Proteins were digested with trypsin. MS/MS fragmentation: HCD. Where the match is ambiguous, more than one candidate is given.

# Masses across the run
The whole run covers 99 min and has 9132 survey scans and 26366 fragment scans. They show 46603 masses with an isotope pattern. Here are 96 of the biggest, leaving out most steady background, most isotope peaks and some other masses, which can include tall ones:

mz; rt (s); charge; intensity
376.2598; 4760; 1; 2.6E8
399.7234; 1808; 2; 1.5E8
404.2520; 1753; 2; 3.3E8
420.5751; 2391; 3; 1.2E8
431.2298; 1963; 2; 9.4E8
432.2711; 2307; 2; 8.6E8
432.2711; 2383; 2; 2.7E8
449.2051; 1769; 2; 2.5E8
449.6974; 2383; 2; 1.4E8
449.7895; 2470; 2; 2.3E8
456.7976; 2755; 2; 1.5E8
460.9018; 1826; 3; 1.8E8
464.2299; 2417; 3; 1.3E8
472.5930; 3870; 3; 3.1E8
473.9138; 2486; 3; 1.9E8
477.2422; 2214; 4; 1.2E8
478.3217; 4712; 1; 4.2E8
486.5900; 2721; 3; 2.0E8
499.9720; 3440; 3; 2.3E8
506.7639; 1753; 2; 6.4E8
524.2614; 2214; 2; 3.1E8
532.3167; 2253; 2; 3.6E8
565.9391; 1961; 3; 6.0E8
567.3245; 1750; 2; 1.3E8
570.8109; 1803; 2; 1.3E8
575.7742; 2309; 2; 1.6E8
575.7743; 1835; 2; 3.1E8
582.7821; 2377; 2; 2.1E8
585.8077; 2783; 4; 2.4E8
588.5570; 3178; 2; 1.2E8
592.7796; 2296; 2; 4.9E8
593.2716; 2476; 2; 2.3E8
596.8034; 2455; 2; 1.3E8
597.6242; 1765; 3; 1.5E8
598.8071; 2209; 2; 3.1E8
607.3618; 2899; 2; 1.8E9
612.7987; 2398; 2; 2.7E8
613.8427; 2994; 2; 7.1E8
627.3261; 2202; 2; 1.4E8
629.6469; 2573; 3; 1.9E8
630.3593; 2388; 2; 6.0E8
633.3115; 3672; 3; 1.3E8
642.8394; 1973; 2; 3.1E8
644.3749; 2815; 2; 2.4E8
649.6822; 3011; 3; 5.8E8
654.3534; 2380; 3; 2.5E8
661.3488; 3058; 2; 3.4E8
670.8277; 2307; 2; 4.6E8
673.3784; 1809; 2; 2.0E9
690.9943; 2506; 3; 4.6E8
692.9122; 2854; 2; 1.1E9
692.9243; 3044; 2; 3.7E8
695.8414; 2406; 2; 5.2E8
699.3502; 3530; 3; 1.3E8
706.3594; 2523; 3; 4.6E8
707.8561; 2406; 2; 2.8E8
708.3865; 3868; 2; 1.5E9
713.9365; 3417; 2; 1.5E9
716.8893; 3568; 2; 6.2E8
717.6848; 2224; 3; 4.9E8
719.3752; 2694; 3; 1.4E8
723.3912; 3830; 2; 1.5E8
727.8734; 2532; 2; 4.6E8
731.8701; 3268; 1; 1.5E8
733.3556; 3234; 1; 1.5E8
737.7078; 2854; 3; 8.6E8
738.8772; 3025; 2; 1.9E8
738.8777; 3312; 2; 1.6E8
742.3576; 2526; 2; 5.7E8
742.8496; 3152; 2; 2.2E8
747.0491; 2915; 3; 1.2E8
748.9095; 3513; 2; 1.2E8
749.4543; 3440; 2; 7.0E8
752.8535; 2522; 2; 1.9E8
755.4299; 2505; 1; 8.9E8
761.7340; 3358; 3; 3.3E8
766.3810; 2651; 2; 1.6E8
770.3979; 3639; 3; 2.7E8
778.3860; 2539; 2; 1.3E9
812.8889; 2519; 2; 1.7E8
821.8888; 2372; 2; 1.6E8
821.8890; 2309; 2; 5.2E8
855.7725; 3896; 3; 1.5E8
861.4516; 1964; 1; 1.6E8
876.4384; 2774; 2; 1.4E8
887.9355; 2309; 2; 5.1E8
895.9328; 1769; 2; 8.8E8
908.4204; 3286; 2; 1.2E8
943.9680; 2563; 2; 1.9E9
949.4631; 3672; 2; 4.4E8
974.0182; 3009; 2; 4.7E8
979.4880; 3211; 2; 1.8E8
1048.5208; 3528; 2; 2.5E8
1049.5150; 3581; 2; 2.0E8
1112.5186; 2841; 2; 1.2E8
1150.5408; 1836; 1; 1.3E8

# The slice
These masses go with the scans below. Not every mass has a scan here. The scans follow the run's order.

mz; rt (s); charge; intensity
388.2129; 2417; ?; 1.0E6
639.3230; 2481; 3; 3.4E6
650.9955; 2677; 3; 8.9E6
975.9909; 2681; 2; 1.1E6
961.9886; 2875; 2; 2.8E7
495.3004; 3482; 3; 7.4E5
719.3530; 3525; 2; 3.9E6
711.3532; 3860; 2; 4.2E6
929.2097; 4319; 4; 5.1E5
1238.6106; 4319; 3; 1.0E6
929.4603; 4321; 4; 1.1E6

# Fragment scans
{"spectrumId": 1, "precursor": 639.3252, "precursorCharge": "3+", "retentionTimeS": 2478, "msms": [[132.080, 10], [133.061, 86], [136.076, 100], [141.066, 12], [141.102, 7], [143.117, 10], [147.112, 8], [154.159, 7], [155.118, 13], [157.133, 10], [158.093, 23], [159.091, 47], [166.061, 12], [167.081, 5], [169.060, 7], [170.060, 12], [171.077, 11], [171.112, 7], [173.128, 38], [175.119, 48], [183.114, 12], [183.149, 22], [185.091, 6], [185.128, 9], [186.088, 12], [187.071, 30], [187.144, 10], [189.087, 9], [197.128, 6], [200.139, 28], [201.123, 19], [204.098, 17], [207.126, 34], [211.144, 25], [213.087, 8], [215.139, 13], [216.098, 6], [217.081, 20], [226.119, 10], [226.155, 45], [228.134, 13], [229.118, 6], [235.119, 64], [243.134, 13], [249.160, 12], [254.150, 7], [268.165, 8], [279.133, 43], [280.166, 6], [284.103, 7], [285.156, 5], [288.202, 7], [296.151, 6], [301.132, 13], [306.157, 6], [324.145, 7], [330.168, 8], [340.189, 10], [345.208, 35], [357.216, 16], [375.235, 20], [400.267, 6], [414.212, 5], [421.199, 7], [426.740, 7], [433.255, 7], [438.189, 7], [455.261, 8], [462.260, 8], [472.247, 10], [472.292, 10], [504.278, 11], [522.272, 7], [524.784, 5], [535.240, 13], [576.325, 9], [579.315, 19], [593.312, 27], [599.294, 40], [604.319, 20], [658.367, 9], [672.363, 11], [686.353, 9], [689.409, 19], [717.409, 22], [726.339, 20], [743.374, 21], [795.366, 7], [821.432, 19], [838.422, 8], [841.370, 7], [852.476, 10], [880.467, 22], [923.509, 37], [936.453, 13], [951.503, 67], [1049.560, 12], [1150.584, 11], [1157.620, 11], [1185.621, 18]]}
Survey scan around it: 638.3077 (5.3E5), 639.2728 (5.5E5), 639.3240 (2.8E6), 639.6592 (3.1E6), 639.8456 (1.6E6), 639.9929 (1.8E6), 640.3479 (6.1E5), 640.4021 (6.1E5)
Peak labels:
  133.061 y1
  204.098 y2
  433.255 b3
  604.319 b5
  717.409 b6
  880.467 b7
  951.503 b8
  524.784 b9^2
  1185.621 b10
  593.312 b10^2
  686.353 b11^2
  743.374 b12^2
  186.088 y2-H2O
  187.071 y2-NH3
  249.160 a2
  576.325 a5
  689.409 a6
  852.476 a7
  923.509 a8
  1157.620 a10
  285.156 internal-NGI
  306.157 internal-APH
  414.212 internal-WNI
  421.199 internal-PHW
  438.189 internal-HWN
  535.240 internal-PHWN
  136.076 immonium Y
  159.091 immonium W
Candidate sequences: {"LYRNGIYAPHWNINAN": "very high"}

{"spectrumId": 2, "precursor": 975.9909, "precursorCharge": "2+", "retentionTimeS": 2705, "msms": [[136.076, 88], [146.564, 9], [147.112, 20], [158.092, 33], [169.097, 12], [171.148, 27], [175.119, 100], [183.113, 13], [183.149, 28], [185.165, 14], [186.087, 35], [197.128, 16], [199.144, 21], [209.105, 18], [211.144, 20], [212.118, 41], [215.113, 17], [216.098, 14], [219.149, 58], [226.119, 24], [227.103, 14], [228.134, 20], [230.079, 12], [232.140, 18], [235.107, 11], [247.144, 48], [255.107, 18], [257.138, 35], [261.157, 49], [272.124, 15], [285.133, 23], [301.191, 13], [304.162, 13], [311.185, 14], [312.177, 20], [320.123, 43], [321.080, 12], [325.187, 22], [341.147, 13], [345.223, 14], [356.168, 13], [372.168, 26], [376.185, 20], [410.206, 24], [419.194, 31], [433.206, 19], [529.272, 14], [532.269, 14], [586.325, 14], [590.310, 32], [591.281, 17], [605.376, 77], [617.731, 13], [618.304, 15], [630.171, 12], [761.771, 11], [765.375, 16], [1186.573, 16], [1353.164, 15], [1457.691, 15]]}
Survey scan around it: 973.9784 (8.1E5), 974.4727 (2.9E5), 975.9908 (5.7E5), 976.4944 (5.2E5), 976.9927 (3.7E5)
Peak labels:
  147.112 y1
  261.157 y2
  376.185 y3
  591.281 y5
  247.144 b2
  410.206 b3
  618.304 b5
  765.375 b6
  219.149 a2
  590.310 a5
  325.187 internal-PIN
  372.168 internal-YAH
  136.076 immonium Y
Candidate sequences: {"FVYAHFPINASITNDNK": "very high"}

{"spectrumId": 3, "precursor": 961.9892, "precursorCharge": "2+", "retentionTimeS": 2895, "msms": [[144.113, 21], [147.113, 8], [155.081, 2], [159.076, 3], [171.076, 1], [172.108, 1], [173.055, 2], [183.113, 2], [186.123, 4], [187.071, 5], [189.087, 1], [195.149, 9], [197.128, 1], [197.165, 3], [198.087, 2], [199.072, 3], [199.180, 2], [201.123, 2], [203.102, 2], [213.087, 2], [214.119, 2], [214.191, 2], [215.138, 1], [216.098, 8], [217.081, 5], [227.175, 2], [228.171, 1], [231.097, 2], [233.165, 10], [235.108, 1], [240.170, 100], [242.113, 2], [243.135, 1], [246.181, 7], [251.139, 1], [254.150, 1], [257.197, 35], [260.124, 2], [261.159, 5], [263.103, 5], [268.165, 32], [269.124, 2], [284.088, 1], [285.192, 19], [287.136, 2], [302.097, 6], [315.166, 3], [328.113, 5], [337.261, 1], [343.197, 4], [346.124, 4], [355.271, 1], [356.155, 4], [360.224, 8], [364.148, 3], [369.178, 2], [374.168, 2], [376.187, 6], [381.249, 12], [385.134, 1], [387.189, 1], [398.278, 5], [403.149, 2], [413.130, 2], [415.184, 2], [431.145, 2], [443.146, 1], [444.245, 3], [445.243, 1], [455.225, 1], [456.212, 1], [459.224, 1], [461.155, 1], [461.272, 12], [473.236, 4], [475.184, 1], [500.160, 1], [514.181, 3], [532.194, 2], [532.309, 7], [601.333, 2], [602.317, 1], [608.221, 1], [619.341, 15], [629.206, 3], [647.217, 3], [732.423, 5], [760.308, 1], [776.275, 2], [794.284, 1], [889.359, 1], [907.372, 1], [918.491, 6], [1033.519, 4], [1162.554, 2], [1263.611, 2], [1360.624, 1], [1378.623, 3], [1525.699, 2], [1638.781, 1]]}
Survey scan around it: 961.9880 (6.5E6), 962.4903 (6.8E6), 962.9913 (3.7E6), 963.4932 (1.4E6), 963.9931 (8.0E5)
Peak labels:
  147.113 y1
  246.181 y2
  360.224 y3
  461.272 y4
  532.309 y5
  619.341 y6
  732.423 y7
  918.491 y9
  1033.519 y10
  1162.554 y11
  1263.611 y12
  1378.623 y13
  1525.699 y14
  1638.781 y15
  285.192 b2
  398.278 b3
  228.171 y2-H2O
  343.197 y3-NH3
  444.245 y4-NH3
  601.333 y6-H2O
  602.317 y6-NH3
  1360.624 y13-H2O
  268.165 b2-NH3
  381.249 b3-NH3
  144.113 a1
  257.197 a2
  159.076 internal-SA
  173.055 internal-DG
  183.113 internal-IS-H2O
  186.123 internal-NV-CO
  187.071 internal-GE
  189.087 internal-DT-CO
  198.087 internal-TN-H2O
  199.072 internal-DT-H2O
  199.180 internal-IL-CO
  201.123 internal-IS
  203.102 internal-TE-CO
  213.087 internal-TE-H2O
  214.119 internal-NV
  215.138 internal-EI-CO
  216.098 internal-TN
  217.081 internal-DT
  227.175 internal-IL
  231.097 internal-TE
  233.165 internal-LF-CO
  235.108 internal-FD-CO
  242.113 internal-SAT-H2O
  243.135 internal-EI
  260.124 internal-SAT
  261.159 internal-LF
  263.103 internal-FD
  269.124 internal-ATN-H2O
  284.088 internal-EDG-H2O
  287.136 internal-ATN
  302.097 internal-EDG
  315.166 internal-TNV
  328.113 internal-DTE-H2O
  346.124 internal-DTE
  364.148 internal-FDT
  374.168 internal-SATN
  376.187 internal-LFD
  387.189 internal-GEIS
  403.149 internal-TEDG
  415.184 internal-DGEI
Candidate sequences: {"K(carb)ILFDTEDGEISATNVK": "moderate", "(carb)-KILFDTEDGEISATNVK": "very low"}
Localization is not certain.

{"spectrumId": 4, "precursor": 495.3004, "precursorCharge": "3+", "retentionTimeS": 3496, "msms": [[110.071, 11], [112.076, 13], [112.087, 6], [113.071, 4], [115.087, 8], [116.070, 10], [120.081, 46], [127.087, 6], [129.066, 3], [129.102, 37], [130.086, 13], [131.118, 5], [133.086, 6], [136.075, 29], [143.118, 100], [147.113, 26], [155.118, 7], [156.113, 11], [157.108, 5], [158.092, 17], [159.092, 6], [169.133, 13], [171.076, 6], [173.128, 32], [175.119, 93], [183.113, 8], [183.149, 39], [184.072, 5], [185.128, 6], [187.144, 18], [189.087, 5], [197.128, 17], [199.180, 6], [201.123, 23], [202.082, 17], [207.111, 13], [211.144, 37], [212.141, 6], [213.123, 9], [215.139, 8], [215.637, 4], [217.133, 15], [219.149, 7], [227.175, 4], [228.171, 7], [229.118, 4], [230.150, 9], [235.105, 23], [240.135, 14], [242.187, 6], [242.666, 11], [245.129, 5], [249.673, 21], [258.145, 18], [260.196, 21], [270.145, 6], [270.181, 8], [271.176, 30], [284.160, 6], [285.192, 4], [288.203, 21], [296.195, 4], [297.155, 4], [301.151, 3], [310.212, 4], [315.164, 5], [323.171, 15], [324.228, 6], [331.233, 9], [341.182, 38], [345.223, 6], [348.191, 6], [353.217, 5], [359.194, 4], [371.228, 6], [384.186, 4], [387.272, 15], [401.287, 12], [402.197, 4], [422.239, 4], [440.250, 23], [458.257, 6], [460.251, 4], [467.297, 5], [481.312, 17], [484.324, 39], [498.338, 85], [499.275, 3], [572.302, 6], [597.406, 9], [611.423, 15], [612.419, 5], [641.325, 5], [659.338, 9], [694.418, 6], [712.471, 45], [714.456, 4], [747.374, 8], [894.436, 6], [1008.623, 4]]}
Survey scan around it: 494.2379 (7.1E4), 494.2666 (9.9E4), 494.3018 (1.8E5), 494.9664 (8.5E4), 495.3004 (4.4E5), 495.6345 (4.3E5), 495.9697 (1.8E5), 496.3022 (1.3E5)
Peak labels:
  175.119 y1
  288.203 y2
  401.287 y3
  498.338 y4
  249.673 y4^2
  611.423 y5
  712.471 y6
  258.145 b2
  359.194 b3
  458.257 b4
  572.302 b5
  659.338 b6
  157.108 y1-H2O
  158.092 y1-NH3
  271.176 y2-NH3
  481.312 y4-NH3
  1008.623 y9-H2O
  240.135 b2-H2O
  341.182 b3-H2O
  440.250 b4-H2O
  641.325 b6-H2O
  143.118 a1
  230.150 a2
  171.076 internal-ST-H2O
  173.128 internal-TV-CO
  183.113 internal-TV-H2O
  183.149 internal-LP-CO
  184.072 internal-NS-H2O
  187.144 internal-LT-CO
  189.087 internal-ST
  197.128 internal-LT-H2O
  199.180 internal-IL-CO
  201.123 internal-TV
  202.082 internal-NS
  211.144 internal-LP
  215.139 internal-LT
  227.175 internal-IL
  297.155 internal-TVN-H2O
  301.151 internal-VNS
  315.164 internal-TVN
  324.228 internal-LPI
  402.197 internal-STVN
  112.087 immonium R-NH3
Candidate sequences: {"(cam)-ISTVNSLTLPILR": "moderate"}

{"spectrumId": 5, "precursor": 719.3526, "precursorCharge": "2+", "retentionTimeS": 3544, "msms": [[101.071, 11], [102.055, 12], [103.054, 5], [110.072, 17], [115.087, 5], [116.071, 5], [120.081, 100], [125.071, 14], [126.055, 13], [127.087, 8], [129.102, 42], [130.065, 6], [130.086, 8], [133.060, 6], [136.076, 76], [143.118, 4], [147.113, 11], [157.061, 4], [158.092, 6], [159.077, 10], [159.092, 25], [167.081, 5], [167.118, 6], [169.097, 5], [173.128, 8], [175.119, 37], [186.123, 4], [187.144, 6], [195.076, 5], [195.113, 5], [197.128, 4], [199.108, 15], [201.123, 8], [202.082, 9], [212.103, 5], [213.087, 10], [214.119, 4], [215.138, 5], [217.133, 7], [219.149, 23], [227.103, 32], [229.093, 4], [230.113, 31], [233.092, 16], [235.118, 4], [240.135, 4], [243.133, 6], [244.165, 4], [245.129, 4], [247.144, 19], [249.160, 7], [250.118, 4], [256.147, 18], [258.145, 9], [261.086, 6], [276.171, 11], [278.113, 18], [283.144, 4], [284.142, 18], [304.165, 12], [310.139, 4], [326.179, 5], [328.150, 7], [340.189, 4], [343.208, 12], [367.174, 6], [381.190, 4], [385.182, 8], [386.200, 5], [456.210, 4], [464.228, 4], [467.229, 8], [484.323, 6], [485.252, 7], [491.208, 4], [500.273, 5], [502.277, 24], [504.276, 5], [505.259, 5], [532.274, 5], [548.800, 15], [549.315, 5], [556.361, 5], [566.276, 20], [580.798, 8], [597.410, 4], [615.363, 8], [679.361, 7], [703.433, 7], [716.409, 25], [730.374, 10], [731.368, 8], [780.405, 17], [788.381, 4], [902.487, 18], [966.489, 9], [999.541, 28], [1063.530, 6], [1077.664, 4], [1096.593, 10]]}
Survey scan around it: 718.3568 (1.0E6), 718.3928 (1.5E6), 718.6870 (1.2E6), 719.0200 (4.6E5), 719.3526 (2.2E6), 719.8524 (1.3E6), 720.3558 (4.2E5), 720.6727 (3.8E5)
Peak labels:
  175.119 y1
  566.276 y4
  679.361 y5
  340.189 y5^2
  780.405 y6
  966.489 y7
  1063.530 y8
  532.274 y8^2
  580.798 y9^2
  278.113 b2
  158.092 y1-NH3
  502.277 y4-CH4SO
  615.363 y5-CH4SO
  716.409 y6-CH4SO
  902.487 y7-CH4SO
  999.541 y8-CH4SO
  500.273 y8-CH4SO^2
  1096.593 y9-CH4SO
  548.800 y9-CH4SO^2
  261.086 b2-NH3
  250.118 a2
  381.190 internal-PPW
  120.081 immonium F
  136.076 immonium Y
  159.092 immonium W
Candidate sequences: {"YNPPWTIPM(ox)FR": "very high"}

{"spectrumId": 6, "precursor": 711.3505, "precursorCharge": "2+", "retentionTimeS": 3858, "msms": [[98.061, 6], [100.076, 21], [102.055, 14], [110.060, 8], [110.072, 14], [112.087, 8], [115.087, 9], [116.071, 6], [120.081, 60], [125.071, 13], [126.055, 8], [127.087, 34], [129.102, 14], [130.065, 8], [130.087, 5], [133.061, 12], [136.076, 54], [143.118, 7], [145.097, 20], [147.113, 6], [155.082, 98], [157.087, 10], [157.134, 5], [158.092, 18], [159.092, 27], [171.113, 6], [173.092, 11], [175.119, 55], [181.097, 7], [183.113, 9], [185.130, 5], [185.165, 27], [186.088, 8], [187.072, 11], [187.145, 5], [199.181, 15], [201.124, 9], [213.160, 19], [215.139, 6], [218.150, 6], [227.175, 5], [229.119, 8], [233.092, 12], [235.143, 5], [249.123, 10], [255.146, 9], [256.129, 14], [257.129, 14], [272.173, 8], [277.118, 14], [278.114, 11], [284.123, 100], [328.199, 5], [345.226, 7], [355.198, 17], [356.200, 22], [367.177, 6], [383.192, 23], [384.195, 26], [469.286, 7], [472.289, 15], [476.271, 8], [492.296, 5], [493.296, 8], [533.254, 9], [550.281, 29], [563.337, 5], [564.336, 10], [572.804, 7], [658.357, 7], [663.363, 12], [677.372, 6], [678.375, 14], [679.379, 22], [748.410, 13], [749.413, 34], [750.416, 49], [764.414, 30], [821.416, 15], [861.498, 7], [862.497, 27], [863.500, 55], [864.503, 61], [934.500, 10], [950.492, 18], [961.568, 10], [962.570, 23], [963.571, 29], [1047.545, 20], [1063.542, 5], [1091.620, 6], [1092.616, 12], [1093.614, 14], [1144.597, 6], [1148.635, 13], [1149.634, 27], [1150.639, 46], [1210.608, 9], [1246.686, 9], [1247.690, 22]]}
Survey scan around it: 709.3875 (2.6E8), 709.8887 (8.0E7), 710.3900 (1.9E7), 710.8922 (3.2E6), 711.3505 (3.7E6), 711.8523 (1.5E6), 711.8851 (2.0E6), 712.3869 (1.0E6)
Against scan 5, this peptide measures about 16.00 Da lighter. Recurring here: scan 5's b2 and y1. Moved by the same mass: scan 5's y4 to 550.281, y5 to 663.363, y6 to 764.414, y7 to 950.492, y8 to 1047.545.
Peak labels:
  175.119 y1
  550.281 y4
  663.363 y5
  764.414 y6
  950.492 y7
  1047.545 y8
  1144.597 y9
  572.804 y9^2
  278.114 b2
  158.092 y1-NH3
  533.254 y4-NH3
  112.087 immonium R-NH3
  120.081 immonium F
  136.076 immonium Y
  159.092 immonium W
Candidate sequences: {"YNPPWTIPMFR": "high"}
Further peaks fit a co-eluting peptide: IVFELYADVTPR, charge 2, m/z 711.88; its peaks: b2 213.160, y2 272.173, y4 472.289, y6 658.357, y7 821.416, y8 934.500, y9 1063.542, y10 1210.608

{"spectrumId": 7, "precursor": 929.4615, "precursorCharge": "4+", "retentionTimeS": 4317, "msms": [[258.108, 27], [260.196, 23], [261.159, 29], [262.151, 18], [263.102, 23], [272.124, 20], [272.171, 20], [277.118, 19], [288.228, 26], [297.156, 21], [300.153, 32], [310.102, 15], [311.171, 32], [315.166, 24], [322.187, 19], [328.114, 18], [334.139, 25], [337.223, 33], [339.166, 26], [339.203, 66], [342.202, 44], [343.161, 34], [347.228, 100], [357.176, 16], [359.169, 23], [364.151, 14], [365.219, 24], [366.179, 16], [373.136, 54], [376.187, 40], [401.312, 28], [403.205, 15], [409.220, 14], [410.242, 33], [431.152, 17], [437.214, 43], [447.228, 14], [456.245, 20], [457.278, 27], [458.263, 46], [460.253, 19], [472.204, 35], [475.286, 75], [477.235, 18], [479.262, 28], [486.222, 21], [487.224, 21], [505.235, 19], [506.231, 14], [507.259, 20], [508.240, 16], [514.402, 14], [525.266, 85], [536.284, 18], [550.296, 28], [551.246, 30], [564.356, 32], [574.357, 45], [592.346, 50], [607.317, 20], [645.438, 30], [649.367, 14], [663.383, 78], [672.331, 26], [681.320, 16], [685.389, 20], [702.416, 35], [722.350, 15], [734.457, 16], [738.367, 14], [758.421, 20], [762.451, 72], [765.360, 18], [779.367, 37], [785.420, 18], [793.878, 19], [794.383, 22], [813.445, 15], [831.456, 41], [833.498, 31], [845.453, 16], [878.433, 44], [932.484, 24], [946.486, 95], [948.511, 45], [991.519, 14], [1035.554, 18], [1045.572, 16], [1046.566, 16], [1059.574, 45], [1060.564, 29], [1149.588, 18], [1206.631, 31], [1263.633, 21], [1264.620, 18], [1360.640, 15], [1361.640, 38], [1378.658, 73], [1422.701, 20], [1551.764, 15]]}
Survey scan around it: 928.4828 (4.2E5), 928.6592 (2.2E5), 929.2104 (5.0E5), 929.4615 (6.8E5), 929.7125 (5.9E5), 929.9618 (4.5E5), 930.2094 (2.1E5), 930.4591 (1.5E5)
Peak labels:
  260.196 y2
  347.228 y3
  475.286 y4
  574.357 y5
  702.416 y6
  831.456 y7
  946.486 y8
  1059.574 y9
  1206.631 y10
  1422.701 y12
  1551.764 y13
  342.202 b3
  592.346 b5
  663.383 b6
  762.451 b7
  833.498 b8
  948.511 b9
  1035.554 b10
  1149.588 b11
  1263.633 b12
  1378.658 b13
  738.367 b14^2
  457.278 y4-H2O
  458.263 y4-NH3
  685.389 y6-NH3
  813.445 y7-H2O
  1360.640 b13-H2O
  1361.640 b13-NH3
  681.320 b13-NH3^2
  793.878 b15-NH3^2
  734.457 a7
  258.108 internal-EQ
  261.159 internal-FI
  263.102 internal-DF
  277.118 internal-EF
  297.156 internal-VQS-H2O
  300.153 internal-LAD
  315.166 internal-VQS
  322.187 internal-LHA
  334.139 internal-ADF
  339.166 internal-EQV-H2O
  339.203 internal-PQL
  357.176 internal-EQV
  364.151 internal-SEF
  366.179 internal-DLH
  373.136 internal-DEQ
  376.187 internal-DFI
  410.242 internal-PQLA
  431.152 internal-DSNN
  437.214 internal-DLHA
  472.204 internal-DEQV
  477.235 internal-FIES
  479.262 internal-LDLH
  486.222 internal-LDEQ
  525.266 internal-PQLAD
  672.331 internal-PQLADF
  794.383 b15-NH3^2 isotope
Candidate sequences: {"LLDLHAVADSNNDPQLADFIESEFLDEQVQSIK picked at isotope +1": "very high"}

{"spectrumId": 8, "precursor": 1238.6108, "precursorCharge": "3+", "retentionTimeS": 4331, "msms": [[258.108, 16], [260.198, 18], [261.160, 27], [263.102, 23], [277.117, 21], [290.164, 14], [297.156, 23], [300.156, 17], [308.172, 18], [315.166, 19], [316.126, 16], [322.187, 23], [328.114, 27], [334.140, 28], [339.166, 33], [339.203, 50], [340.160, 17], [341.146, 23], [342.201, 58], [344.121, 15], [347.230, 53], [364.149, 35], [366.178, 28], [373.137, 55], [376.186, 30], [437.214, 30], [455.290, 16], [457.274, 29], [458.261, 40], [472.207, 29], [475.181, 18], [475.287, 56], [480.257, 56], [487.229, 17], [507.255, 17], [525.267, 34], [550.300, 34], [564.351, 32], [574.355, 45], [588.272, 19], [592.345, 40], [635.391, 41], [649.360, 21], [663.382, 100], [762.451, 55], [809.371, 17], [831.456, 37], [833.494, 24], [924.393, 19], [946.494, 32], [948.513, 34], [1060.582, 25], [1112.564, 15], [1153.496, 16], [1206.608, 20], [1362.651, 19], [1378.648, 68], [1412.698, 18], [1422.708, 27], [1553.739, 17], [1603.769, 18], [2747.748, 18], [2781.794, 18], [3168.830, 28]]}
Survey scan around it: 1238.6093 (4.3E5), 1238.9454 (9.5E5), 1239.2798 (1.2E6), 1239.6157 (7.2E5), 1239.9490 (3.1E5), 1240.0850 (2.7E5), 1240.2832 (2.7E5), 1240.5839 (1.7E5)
Peak labels:
  260.198 y2
  347.230 y3
  475.287 y4
  574.355 y5
  831.456 y7
  946.494 y8
  1422.708 y12
  342.201 b3
  455.290 b4
  592.345 b5
  663.382 b6
  762.451 b7
  833.494 b8
  948.513 b9
  1378.648 b13
  1603.769 b15
  457.274 y4-H2O
  458.261 y4-NH3
  564.351 a5
  635.391 a6
  297.156 internal-VQS-H2O
  300.156 internal-LAD
  308.172 internal-HAV
  315.166 internal-VQS
  316.126 internal-SNN
  322.187 internal-LHA
  334.140 internal-ADF
  339.203 internal-PQL
  341.146 internal-DPQ
  344.121 internal-NND
  364.149 internal-SEF
  366.178 internal-DLH
  373.137 internal-DEQ
  376.186 internal-DFI
  437.214 internal-DLHA
  472.207 internal-DEQV
  525.267 internal-PQLAD
Candidate sequences: {"LLDLHAVADSNNDPQLADFIESEFLDEQVQSIK": "very high"}

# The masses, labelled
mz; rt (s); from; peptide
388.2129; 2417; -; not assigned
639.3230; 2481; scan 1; LYRNGIYAPHWNINAN
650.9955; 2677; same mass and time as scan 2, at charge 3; FVYAHFPINASITNDNK
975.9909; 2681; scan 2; FVYAHFPINASITNDNK
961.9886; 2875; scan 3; K(carb)ILFDTEDGEISATNVK (site uncertain)
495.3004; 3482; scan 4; (cam)-ISTVNSLTLPILR (uncertain)
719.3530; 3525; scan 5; YNPPWTIPM(ox)FR
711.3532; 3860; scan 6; YNPPWTIPMFR
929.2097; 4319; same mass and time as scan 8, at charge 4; LLDLHAVADSNNDPQLADFIESEFLDEQVQSIK
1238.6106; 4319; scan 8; LLDLHAVADSNNDPQLADFIESEFLDEQVQSIK
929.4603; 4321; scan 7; LLDLHAVADSNNDPQLADFIESEFLDEQVQSIK picked at isotope +1